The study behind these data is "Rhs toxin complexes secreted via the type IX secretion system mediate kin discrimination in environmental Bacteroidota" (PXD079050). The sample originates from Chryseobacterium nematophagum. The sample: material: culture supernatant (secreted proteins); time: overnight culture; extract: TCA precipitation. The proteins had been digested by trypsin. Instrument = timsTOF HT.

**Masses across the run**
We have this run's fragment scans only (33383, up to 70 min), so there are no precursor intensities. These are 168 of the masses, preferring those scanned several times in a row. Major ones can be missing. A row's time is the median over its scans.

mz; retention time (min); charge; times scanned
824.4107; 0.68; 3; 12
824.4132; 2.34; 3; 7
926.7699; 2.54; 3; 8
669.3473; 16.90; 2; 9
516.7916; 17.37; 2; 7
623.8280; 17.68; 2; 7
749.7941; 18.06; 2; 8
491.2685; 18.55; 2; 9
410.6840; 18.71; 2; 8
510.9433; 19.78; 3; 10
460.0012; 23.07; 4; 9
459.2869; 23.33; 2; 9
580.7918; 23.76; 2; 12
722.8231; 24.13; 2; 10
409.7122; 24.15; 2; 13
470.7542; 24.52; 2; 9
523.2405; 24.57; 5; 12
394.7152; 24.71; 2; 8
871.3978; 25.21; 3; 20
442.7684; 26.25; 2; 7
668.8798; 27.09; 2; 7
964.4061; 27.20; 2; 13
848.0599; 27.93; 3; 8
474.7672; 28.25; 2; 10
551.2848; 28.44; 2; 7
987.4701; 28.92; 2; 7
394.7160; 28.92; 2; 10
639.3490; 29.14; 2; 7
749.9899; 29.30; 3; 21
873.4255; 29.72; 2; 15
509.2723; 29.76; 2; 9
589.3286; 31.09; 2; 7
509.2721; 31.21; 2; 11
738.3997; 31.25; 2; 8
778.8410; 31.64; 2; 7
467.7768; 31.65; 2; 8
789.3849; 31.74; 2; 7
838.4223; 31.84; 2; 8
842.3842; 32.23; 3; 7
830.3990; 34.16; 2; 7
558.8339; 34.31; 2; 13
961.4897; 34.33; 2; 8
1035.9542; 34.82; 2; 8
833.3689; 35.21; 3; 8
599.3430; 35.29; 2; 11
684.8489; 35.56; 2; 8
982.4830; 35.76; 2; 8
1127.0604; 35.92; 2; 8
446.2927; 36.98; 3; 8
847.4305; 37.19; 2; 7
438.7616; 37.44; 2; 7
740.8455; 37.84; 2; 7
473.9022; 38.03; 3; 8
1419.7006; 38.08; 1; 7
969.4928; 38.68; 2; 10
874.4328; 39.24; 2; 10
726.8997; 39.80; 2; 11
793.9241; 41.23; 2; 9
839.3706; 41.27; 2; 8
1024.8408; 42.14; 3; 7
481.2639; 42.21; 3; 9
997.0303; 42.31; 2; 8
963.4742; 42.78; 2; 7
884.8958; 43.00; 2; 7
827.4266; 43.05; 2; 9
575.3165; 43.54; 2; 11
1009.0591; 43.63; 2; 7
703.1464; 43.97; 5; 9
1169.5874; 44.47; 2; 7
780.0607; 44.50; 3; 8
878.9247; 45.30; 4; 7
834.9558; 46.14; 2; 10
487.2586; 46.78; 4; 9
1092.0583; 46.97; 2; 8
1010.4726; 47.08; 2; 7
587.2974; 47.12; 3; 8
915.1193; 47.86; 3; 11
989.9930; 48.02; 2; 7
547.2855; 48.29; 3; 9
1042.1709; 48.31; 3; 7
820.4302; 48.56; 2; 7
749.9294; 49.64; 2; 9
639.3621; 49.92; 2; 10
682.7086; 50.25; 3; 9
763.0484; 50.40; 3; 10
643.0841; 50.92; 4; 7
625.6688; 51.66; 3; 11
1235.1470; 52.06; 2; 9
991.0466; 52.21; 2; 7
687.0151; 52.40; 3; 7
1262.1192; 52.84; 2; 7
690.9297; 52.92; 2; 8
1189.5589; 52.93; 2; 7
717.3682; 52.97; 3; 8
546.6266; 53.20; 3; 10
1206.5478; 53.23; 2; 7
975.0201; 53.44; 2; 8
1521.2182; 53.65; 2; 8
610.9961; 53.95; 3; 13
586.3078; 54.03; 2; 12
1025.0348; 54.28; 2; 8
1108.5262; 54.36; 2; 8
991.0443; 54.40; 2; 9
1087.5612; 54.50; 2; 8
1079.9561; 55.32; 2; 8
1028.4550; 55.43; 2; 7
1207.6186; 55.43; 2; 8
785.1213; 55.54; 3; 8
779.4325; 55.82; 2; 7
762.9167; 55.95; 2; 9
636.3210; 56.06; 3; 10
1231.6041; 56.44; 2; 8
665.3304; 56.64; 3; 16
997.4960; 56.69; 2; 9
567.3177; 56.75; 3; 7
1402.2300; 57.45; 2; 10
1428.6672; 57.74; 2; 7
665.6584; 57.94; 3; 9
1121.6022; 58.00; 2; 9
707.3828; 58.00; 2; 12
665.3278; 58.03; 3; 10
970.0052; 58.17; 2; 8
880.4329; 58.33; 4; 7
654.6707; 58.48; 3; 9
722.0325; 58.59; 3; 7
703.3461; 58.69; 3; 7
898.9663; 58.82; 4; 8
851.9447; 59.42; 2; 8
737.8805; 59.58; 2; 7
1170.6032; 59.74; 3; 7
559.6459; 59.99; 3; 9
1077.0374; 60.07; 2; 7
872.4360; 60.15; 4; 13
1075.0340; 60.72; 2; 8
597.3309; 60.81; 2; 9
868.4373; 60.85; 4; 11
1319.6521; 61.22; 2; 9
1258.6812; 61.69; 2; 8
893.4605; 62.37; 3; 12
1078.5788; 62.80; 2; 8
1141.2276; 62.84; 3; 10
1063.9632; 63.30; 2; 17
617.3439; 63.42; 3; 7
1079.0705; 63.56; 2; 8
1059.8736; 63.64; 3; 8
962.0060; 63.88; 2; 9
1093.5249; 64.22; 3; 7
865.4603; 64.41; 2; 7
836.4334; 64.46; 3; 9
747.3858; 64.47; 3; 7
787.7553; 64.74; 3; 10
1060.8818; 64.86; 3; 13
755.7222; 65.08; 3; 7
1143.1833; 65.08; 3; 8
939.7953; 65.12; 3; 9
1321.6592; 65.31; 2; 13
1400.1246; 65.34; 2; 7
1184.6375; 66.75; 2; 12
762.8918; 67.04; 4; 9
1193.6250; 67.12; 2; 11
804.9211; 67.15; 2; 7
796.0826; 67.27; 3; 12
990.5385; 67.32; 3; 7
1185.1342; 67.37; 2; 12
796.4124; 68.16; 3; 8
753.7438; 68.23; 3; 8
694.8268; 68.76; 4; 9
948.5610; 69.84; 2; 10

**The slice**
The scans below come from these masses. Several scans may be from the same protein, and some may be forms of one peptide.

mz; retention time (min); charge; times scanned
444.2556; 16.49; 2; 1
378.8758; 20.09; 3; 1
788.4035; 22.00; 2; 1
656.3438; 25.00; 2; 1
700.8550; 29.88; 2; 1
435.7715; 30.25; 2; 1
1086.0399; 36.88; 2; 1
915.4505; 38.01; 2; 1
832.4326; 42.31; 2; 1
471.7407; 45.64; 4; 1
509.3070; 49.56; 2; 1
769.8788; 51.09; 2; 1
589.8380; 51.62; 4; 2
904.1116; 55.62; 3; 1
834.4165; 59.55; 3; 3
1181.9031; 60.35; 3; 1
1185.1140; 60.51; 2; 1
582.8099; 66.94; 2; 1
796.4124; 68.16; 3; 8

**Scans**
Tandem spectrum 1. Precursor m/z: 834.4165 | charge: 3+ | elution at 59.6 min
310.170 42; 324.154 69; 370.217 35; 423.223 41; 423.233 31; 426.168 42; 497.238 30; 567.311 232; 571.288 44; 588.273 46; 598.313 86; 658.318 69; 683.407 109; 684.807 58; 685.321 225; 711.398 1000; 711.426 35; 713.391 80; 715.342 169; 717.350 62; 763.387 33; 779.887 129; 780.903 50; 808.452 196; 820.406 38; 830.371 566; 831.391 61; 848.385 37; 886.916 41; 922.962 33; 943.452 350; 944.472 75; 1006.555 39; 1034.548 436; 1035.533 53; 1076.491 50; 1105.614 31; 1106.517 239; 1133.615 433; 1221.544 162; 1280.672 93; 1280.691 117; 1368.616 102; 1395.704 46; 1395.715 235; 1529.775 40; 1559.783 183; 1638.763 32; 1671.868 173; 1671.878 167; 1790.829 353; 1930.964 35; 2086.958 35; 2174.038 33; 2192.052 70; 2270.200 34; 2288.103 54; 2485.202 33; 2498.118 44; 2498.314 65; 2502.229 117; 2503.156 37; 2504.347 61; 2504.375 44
Assignments:
mz,ion
571.288,y4
658.318,y5 +S
715.342,y6 +G
830.371,y7 +D
943.452,y8 +L
1106.517,y9 +Y
1221.544,y10 +D
1368.616,y11 +F
684.807,y11 2+
1790.829,y15
2288.103,y19
370.217,b3 +NVR
598.313,b5 +PM
711.398,b6 +L
808.452,b7 +P
1034.548,b9 +PE
1133.615,b10 +V
567.311,b10 2+
1280.691,b11 +F
1395.704,b12 +D
779.887,b13 2+ +Y
1671.868,b14 +L
2192.052,b19
886.916,y15-H2O 2+
2174.038,b19-H2O
683.407,a6
1006.555,a9
1105.614,a10
324.154,int(PPE)
423.223,int(PPEV)
426.168,int(FDY)
685.321,int(PPEVFD)
Peptide candidates:
- NVRPMLPPEVFDYLDGSNFYK | firm

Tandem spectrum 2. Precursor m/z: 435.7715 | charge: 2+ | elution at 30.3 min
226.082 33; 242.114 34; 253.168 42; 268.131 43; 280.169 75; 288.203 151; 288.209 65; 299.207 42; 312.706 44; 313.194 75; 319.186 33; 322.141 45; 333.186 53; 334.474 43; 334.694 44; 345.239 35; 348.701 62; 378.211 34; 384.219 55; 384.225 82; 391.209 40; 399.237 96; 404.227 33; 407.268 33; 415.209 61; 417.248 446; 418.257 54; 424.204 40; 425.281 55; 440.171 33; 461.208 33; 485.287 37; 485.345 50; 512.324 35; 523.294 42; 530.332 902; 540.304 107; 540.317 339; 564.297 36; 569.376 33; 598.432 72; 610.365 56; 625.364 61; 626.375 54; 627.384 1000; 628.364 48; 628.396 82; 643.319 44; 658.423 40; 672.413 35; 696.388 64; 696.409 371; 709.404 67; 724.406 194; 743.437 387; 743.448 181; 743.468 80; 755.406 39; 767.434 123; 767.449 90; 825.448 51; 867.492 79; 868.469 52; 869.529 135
Assignments: none made
Peptide candidates: unidentified

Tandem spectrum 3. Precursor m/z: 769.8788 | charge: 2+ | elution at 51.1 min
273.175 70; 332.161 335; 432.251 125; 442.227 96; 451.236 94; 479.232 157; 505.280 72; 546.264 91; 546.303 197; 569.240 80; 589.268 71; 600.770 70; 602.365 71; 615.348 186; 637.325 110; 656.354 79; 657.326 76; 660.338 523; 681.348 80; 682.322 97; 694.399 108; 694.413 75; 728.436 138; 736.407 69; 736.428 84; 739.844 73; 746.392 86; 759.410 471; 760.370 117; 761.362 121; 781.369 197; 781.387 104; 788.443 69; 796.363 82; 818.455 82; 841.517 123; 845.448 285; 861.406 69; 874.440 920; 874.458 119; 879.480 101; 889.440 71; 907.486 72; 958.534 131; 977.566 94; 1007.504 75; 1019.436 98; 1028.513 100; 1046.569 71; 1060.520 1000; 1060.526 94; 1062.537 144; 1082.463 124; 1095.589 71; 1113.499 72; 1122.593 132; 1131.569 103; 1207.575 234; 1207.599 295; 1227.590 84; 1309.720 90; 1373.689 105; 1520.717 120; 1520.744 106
Assignments:
mz,ion
432.251,y4
546.303,y5 +N
660.338,y6 +N
759.410,y7 +V
874.440,y8 +D
1060.520,y9 +W
1207.575,y10 +F
332.161,b3 +SML
479.232,b4 +F
861.406,b7-H2O
451.236,a4
761.362,precursor-NH3 2+
Peptide candidates:
- SMLFWDVNNGISR | firm

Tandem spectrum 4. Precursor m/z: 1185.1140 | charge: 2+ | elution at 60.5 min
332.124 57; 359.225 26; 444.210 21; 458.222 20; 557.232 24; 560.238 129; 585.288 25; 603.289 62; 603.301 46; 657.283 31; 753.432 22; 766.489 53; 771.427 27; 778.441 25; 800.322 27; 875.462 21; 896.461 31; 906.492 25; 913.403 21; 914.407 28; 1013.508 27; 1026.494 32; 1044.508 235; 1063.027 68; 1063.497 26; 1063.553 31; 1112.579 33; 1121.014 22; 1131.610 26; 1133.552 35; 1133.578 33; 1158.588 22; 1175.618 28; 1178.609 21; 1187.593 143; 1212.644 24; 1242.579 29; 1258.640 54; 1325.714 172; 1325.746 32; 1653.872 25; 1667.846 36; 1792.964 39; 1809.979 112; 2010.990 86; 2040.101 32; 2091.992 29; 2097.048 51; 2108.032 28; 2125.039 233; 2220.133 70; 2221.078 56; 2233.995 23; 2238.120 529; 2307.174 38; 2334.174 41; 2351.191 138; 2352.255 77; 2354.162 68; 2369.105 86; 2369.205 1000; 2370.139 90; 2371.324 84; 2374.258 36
Assignments:
mz,ion
359.225,y3 +NLL
603.301,y5 +DE
1044.508,y9
1258.640,y11 +TL
1809.979,y16
332.124,b3 +AME
560.238,b5 +VE
657.283,b6 +P
1212.644,b11
1325.714,b12 +L
1667.846,b15 +PNM
2010.990,b18 +VDE
2125.039,b19 +N
1063.027,b19 2+
2238.120,b20 +L
585.288,y5-H2O
1026.494,y9-H2O
1792.964,y16-NH3
875.462,b16-NH3 2+
2108.032,b19-NH3
2220.133,b20-H2O
2221.078,b20-NH3
2097.048,a19
2369.205,precursor
Peptide candidates:
- AMEVEPNLKVTLPNMVDENLL | firm

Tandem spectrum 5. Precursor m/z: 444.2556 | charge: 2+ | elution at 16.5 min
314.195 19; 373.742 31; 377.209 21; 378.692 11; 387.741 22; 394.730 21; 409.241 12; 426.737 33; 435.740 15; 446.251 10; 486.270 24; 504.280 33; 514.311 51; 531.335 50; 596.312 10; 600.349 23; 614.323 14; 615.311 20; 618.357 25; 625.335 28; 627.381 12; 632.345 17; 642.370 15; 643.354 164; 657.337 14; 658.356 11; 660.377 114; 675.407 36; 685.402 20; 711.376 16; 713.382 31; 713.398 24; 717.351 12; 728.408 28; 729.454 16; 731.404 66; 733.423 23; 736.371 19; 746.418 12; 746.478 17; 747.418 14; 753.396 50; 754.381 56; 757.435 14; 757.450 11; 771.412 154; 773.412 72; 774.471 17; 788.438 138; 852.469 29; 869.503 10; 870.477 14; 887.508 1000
Assignments:
mz,ion
531.335,y4
660.377,y5 +E
788.438,y6 +Q
713.398,b6
314.195,y2-NH3
514.311,y4-NH3
642.370,y5-H2O
643.354,y5-NH3
771.412,y6-NH3
685.402,a6
435.740,precursor-NH3 2+
887.508,precursor
486.270,int(ESLR)
Peptide candidates:
- VQESLRR | good

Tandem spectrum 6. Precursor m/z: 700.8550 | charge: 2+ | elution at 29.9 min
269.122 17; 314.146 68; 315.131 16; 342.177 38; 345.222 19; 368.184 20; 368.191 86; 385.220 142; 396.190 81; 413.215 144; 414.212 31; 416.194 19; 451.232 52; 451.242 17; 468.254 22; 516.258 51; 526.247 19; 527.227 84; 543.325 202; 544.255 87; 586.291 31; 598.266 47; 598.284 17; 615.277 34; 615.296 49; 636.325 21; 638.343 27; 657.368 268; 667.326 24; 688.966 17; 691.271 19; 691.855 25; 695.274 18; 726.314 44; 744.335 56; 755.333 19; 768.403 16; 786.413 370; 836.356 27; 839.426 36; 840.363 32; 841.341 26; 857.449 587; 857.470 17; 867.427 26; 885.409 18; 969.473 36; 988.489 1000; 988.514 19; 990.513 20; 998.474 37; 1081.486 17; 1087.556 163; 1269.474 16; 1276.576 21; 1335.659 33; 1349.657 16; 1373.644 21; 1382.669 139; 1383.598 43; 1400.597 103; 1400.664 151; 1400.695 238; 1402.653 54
Assignments:
mz,ion
345.222,y3 +LGR
543.325,y5 +PT
657.368,y6 +N
786.413,y7 +E
857.449,y8 +A
988.489,y9 +M
1087.556,y10 +V
314.146,b4
413.215,b5 +V
544.255,b6 +M
615.296,b7 +A
744.335,b8 +E
768.403,y7-H2O
396.190,b5-NH3
526.247,b6-H2O
527.227,b6-NH3
598.266,b7-NH3
840.363,b9-H2O
385.220,a5
516.258,a6
1400.695,precursor
315.131,int(AEN)
342.177,int(GANV)
416.194,int(ANVM)
Peptide candidates:
- AGANVMAENPTLGR | firm

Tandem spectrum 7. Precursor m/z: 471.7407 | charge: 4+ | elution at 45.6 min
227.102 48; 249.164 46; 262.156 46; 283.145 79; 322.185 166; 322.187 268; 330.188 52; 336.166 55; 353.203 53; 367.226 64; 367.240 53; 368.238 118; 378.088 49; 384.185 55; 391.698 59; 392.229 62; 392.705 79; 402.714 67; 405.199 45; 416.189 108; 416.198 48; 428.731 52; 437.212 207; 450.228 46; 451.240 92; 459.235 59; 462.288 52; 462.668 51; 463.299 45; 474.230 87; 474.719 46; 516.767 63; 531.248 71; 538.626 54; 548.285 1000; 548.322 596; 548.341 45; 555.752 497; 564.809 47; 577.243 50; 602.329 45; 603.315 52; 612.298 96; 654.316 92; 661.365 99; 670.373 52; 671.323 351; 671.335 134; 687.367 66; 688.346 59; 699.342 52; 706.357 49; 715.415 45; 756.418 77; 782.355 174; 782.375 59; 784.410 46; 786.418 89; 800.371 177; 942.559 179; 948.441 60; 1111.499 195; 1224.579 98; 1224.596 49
Assignments:
mz,ion
322.187,y2 +FR
548.285,y4 +PE
661.365,y5 +L
555.752,b9 2+
612.298,b10 2+ +L
531.248,y4-NH3
322.185,y5-H2O 2+
283.145,a2
437.212,int(LHAD)
671.323,int(PHLHAD)
Peptide candidates:
- YFEPHLHADLLPEFR | good

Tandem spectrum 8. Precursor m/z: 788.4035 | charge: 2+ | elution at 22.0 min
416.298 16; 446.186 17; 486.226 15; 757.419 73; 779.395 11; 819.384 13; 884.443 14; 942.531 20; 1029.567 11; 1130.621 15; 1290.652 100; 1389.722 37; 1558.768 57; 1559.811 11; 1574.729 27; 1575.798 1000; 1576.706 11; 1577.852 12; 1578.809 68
Assignments:
mz,ion
416.298,y3 +LKR
757.419,y6 +PED
942.531,y8 +GK
1029.567,y9 +S
1130.621,y10 +T
1290.652,y11 +C[Carbamidomethyl]
1389.722,y12 +V
446.186,b3 +WVC[Carbamidomethyl]
819.384,b7
779.395,precursor-H2O 2+
1575.798,precursor
Peptide candidates:
- WVC[Carbamidomethyl]TSGKPEDLKR | firm

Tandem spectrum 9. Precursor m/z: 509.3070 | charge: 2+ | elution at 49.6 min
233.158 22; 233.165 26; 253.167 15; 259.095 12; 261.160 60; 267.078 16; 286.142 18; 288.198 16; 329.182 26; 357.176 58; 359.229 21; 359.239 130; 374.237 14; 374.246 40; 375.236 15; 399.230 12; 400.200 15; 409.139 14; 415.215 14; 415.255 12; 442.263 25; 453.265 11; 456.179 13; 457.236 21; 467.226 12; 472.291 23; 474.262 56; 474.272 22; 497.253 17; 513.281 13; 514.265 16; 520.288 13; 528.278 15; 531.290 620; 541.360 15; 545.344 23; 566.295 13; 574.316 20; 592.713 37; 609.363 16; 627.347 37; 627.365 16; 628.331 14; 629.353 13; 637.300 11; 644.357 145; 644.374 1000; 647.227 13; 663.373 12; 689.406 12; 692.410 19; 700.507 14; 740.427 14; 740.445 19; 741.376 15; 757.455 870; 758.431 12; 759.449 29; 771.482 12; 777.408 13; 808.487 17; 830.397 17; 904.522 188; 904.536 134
Assignments:
mz,ion
288.198,y2 +LR
359.239,y3 +A
474.262,y4 +D
531.290,y5 +G
644.374,y6 +I
757.455,y7 +I
904.522,y8 +F
261.160,b2 +LF
374.246,b3 +I
457.236,y4-NH3
513.281,y5-H2O
514.265,y5-NH3
627.347,y6-NH3
740.427,y7-NH3
233.165,a2
357.176,int(IGDA)
Peptide candidates:
- LFIIGDALR | firm

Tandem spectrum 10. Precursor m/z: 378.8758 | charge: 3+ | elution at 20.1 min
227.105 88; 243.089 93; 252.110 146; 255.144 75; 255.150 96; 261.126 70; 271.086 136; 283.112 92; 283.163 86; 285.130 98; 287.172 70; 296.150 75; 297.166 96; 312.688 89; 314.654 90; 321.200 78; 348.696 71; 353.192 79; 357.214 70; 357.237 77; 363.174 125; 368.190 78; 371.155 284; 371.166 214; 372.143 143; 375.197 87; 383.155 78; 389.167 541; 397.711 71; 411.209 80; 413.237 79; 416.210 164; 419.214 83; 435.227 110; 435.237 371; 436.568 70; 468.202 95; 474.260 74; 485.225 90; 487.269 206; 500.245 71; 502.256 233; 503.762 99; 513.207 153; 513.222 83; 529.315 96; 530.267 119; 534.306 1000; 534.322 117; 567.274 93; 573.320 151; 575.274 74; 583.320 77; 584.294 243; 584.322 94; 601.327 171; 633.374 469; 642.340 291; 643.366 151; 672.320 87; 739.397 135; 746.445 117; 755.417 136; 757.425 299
Assignments:
mz,ion
435.237,y3 +YPR
534.306,y4 +V
633.374,y5 +V
252.110,b2 +NH
389.167,b3 +H
502.256,b4 +I
601.327,b5 +V
255.144,y2-NH3
371.155,b3-H2O
372.143,b3-NH3
485.225,b4-NH3
583.320,b5-H2O
584.294,b5-NH3
474.260,a4
261.126,int(YP)
Peptide candidates:
- NHHIVVYPR | firm

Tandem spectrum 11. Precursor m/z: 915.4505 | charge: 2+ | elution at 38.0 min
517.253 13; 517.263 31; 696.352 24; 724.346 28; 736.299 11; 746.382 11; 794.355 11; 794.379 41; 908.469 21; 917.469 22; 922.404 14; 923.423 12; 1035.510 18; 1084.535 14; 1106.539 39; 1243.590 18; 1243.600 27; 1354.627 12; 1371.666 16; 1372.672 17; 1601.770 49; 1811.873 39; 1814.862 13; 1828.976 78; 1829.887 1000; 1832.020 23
Assignments:
mz,ion
517.253,y4
794.355,y6 +NY
922.404,y7 +Q
1035.510,y8 +L
1106.539,y9 +A
1243.600,y10 +H
1371.666,y11 +Q
1601.770,y13 +MV
724.346,b6
908.469,b8 +AL
1354.627,y11-NH3
696.352,a6
1829.887,precursor
1372.672,y11 13C
Peptide candidates:
- LDMVQHALQNYPNMR | firm

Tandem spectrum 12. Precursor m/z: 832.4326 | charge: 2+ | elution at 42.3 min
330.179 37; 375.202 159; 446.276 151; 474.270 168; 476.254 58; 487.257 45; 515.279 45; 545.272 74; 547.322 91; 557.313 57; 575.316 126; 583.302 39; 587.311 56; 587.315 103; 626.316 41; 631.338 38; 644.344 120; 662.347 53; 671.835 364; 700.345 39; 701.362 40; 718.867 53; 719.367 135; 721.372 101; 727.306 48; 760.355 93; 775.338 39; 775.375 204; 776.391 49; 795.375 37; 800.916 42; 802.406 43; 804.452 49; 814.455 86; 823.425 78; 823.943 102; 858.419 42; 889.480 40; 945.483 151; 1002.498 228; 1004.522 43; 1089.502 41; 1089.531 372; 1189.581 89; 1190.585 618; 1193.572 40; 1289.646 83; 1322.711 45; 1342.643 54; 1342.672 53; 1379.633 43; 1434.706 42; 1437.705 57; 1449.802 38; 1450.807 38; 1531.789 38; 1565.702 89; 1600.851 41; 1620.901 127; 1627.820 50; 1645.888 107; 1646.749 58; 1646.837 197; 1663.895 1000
Assignments:
mz,ion
587.315,y6
775.375,y8 +GM
945.483,y10 +LG
1002.498,y11 +G
1089.531,y12 +S
545.272,y12 2+
1190.585,y13 +T
1289.646,y14 +V
718.867,y15 2+ +F
375.202,b4
474.270,b5 +V
575.316,b6 +T
662.347,b7 +S
719.367,b8 +G
889.480,b10 +LG
700.345,y7-H2O
1531.789,y16-H2O
557.313,b6-H2O
644.344,b7-H2O
701.362,b8-H2O
814.455,b9-H2O
446.276,a5
547.322,a6
823.425,precursor-H2O 2+
Peptide candidates:
- GGIFVTSGLGGMSGAQPK | good

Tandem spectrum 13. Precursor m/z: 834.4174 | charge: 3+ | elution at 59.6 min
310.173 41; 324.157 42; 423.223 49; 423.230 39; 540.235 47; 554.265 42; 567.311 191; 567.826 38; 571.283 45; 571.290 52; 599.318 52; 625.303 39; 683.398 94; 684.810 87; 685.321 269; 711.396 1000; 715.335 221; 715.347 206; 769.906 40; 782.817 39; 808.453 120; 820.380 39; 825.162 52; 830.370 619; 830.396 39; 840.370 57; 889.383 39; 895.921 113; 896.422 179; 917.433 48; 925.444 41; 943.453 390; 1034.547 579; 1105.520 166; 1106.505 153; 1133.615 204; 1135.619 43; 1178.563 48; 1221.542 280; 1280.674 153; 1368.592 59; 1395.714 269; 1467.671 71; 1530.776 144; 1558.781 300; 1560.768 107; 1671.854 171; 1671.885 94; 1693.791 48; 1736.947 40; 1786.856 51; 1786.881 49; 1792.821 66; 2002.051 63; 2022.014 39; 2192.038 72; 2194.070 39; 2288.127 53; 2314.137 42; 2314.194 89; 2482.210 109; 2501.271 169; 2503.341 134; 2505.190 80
Same precursor as scan 1 and at about the same time. The peaks in common include scan 1's y6, y7, y8, y9, y10, y11, y11 2+ and y19.
Assignments:
mz,ion
310.173,y2 +YK
571.290,y4 +NF
715.335,y6 +GS
830.370,y7 +D
943.453,y8 +L
1106.505,y9 +Y
1221.542,y10 +D
1368.592,y11 +F
684.810,y11 2+
1467.671,y12 +V
1693.791,y14 +PE
895.921,y15 2+ +P
2288.127,y19
711.396,b6
808.453,b7 +P
1034.547,b9 +PE
1133.615,b10 +V
567.311,b10 2+
1280.674,b11 +F
1395.714,b12 +D
1558.781,b13 +Y
1671.854,b14 +L
1786.881,b15 +D
2192.038,b19
554.265,y4-NH3
925.444,y8-H2O
683.398,a6
1530.776,a13
324.157,int(PPE)
423.223,int(PPEV)
685.321,int(PPEVFD)
896.422,y15 2+ 13C
Peptide candidates:
- NVRPMLPPEVFDYLDGSNFYK | firm

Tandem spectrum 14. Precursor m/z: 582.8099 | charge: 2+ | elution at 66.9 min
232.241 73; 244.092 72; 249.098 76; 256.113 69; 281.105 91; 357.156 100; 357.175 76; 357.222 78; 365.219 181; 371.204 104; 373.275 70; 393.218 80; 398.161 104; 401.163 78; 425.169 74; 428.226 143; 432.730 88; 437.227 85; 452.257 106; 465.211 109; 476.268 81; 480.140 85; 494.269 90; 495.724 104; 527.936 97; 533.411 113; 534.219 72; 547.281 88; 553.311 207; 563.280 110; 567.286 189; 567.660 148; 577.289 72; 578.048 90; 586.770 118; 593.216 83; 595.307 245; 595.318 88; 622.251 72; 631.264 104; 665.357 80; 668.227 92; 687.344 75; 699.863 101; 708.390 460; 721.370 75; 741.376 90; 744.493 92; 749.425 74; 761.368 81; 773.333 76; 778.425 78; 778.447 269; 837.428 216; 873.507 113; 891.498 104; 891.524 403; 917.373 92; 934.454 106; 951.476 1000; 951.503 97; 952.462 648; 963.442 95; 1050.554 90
Assignments: none made
Peptide candidates: no reliable match

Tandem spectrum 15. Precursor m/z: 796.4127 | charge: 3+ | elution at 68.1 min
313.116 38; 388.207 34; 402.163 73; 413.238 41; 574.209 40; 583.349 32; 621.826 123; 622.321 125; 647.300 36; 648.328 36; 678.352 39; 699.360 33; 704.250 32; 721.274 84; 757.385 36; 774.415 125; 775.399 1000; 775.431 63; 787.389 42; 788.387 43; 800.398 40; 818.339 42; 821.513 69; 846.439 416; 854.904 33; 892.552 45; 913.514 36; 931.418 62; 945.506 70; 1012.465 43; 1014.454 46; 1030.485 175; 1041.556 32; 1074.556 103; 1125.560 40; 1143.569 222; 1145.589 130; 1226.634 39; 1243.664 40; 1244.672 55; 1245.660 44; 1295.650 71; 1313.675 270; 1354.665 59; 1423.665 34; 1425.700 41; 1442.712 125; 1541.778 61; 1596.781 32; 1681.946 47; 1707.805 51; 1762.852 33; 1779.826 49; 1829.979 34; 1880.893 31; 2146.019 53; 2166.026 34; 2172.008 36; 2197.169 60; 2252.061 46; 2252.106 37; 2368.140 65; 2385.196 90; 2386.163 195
Assignments: none made
Peptide candidates: not identified

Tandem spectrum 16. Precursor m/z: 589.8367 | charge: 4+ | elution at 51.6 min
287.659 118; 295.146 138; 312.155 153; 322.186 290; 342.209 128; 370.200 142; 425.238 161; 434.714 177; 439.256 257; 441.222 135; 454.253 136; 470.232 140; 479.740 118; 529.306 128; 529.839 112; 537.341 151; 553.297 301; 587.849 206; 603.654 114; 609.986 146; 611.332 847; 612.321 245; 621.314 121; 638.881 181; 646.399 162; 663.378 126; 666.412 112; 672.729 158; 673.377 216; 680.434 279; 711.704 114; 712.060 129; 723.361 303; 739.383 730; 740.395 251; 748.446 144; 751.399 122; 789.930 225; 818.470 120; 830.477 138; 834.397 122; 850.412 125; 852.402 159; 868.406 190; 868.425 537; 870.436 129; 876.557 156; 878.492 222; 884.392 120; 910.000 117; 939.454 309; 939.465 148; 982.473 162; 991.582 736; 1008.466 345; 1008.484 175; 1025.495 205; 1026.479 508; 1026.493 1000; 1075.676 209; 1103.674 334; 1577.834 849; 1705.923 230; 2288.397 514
Assignments:
mz,ion
441.222,y3 +EHR
611.332,y5 +GI
739.383,y6 +Q
370.200,y6 2+
868.425,y7 +E
434.714,y7 2+
939.465,y8 +A
470.232,y8 2+
1026.493,y9 +S
1577.834,y14
1705.923,y15 +K
910.000,y16 2+ +L
439.256,b4
876.557,b8
295.146,y2-NH3
850.412,y7-H2O
1008.484,y9-H2O
312.155,int(DPV)
425.238,int(IDPV)
Peptide candidates:
- LIDPVLKPVELLSAEQGIEHR | firm

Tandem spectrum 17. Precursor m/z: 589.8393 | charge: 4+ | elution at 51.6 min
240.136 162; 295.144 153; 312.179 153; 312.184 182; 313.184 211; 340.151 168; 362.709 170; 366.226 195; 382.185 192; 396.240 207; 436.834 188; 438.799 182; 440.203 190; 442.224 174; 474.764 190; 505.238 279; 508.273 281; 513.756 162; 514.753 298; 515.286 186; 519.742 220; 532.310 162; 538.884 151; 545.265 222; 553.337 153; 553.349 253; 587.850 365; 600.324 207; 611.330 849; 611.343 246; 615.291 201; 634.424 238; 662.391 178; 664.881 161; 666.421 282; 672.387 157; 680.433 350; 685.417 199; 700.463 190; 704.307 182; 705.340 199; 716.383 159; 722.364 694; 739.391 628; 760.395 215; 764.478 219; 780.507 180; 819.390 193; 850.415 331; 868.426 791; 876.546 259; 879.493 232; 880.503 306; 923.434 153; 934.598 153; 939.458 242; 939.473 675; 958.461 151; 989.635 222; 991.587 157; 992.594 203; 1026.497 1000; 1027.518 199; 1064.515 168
The same precursor as scan 16 and at about the same time. The peaks in common include scan 16's b8, y5, y6, y7, y8 and y9.
Assignments:
mz,ion
312.179,y2 +HR
611.330,y5 +GIE
739.391,y6 +Q
868.426,y7 +E
939.458,y8 +A
1026.497,y9 +S
513.756,y9 2+
672.387,y18 3+
876.546,b8
722.364,y6-NH3
850.415,y7-H2O
505.238,y9-NH3 2+
Peptide candidates:
- LIDPVLKPVELLSAEQGIEHR | good

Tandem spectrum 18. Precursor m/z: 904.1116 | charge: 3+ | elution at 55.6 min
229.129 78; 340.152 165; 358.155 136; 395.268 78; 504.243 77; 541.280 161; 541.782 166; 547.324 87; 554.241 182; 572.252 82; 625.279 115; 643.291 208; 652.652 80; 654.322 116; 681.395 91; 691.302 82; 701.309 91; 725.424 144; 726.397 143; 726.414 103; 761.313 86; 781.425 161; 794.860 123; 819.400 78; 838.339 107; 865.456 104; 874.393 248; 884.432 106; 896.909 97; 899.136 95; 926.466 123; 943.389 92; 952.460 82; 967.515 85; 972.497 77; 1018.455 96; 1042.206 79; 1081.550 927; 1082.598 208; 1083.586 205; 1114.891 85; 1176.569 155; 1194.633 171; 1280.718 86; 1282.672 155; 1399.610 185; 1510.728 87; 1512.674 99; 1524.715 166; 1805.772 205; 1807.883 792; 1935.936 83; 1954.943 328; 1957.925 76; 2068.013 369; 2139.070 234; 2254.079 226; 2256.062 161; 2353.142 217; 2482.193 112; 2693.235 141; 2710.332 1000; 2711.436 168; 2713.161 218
Assignments:
mz,ion
1081.550,y9
541.280,y9 2+
1194.633,y10 +I
1954.943,y17
2068.013,y18 +I
2139.070,y19 +A
2254.079,y20 +D
2353.142,y21 +V
2482.193,y22 +E
358.155,b3 +EVE
572.252,b5 +VD
643.291,b6 +A
340.152,b3-H2O
554.241,b5-H2O
625.279,b6-H2O
1399.610,b13-H2O
541.782,y9 2+ 13C
Peptide candidates:
- EVEVDAIC[Carbamidomethyl]DGETVVIPGIMEHIER | good

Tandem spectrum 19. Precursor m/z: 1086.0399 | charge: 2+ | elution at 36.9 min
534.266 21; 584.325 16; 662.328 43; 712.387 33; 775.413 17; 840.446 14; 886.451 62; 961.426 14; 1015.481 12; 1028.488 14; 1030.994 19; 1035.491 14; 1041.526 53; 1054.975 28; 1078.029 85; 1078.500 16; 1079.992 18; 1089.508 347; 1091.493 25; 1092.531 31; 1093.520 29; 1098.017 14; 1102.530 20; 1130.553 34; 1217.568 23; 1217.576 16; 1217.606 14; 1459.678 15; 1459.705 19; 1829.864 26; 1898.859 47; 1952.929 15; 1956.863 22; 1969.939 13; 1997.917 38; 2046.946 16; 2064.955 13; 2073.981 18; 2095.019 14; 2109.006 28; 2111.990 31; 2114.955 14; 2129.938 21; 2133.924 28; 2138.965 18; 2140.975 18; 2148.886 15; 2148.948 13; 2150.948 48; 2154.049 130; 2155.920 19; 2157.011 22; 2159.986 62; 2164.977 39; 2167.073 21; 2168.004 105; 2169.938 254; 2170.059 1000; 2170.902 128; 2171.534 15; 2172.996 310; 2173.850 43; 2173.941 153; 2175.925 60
Assignments:
mz,ion
534.266,y4
662.328,y5 +Q
775.413,y6 +I
1130.553,y9 +PEE
1217.576,y10 +S
1459.678,y12 +QN
1829.864,y15 +EIQ
584.325,b5
712.387,b6 +Q
840.446,b7 +Q
1041.526,b9 +NS
886.451,y7-H2O
1015.481,y8-H2O
Peptide candidates:
- VLEEIQQNSPEEIQQQMK | good

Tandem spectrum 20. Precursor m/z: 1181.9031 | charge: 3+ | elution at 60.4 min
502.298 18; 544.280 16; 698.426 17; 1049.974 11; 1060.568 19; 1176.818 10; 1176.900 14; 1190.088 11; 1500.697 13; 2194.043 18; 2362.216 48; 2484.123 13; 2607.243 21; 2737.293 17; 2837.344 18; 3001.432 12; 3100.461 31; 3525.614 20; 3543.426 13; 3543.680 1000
Assignments:
mz,ion
502.298,y4
698.426,y6 +PV
2607.243,y23
2837.344,y25 +TE
1500.697,y26 2+ +Y
544.280,b5
3543.680,precursor
Peptide candidates:
- AMEIVYTETELAHYMENAVEASPEHPVLVDR | tentative

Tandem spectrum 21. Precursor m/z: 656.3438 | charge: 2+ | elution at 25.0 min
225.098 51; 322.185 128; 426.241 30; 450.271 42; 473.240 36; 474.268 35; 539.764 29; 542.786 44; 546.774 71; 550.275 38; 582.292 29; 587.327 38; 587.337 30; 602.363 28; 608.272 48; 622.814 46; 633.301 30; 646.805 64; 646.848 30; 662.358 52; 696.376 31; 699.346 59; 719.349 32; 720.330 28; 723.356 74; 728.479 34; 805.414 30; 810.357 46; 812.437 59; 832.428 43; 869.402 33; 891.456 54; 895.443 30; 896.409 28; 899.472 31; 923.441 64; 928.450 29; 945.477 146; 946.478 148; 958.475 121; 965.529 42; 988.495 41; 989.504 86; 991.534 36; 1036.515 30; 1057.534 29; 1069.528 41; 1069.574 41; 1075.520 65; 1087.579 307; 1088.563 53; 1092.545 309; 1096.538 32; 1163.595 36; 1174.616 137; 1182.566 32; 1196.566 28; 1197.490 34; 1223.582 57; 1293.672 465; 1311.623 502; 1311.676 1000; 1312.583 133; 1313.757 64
Assignments:
mz,ion
662.358,y5
891.456,y7 +TQ
1087.579,y9 +PV
1174.616,y10 +S
225.098,b2 +HS
810.357,b7
923.441,b8 +L
1036.515,b9 +I
1069.574,y9-H2O
633.301,b6-NH3
895.443,a8
1311.676,precursor
Peptide candidates:
- HSPVTQC[Carbamidomethyl]LIEK | good
Probably mixed in: SMFNDNKEIGR (2+), giving y4 474.268, y5 602.363, y8 945.477, y9 1092.545, y10 1223.582

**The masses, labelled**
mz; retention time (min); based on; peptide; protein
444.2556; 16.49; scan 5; VQESLRR; hutU
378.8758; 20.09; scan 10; NHHIVVYPR; nadD
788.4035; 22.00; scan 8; WVC[Carbamidomethyl]TSGKPEDLKR; hutU
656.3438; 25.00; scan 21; HSPVTQC[Carbamidomethyl]LIEK; carB
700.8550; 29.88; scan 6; AGANVMAENPTLGR; hutU
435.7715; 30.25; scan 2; unknown; -
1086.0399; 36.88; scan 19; VLEEIQQNSPEEIQQQMK; hutU
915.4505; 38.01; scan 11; LDMVQHALQNYPNMR; nadD
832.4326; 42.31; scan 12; GGIFVTSGLGGMSGAQPK; hutU
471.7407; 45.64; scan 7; YFEPHLHADLLPEFR; hutU
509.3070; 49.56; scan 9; LFIIGDALR; carB
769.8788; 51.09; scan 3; SMLFWDVNNGISR; hutU
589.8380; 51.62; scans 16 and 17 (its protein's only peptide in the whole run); LIDPVLKPVELLSAEQGIEHR; TolC family protein (A0A3M7LE01) (rests on one peptide)
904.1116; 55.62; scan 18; EVEVDAIC[Carbamidomethyl]DGETVVIPGIMEHIER; carB
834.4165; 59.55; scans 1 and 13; NVRPMLPPEVFDYLDGSNFYK; nadD
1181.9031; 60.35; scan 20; AMEIVYTETELAHYMENAVEASPEHPVLVDR (uncertain); carB, if the peptide is right
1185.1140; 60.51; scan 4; AMEVEPNLKVTLPNMVDENLL; hutU
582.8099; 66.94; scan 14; unknown; -
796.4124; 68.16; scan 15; unknown; -

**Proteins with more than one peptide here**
- Scans 1, 10, 11 and 13: 3 peptides of Probable nicotinate-nucleotide adenylyltransferase (nadD, A0A3M7TBE6). These scans cover residues 57-71, 125-133 and 173-193 of its 193 residues.
- Scans 3, 4, 5, 6, 7, 8, 12 and 19: 8 peptides of Urocanate hydratase (hutU, A0A3M7LAC7). These scans cover residues 50-64, 238-255, 371-377, 406-419, 445-457, 465-482, 613-625 and 641-661 of its 661 residues.
- Scans 9, 18 and 21: 3 peptides of Carbamoyl phosphate synthase large chain (carB, A0A3M7TH00). These scans cover residues 198-208, 434-442 and 754-777 of its 1060 residues. Scan 20 may belong here too.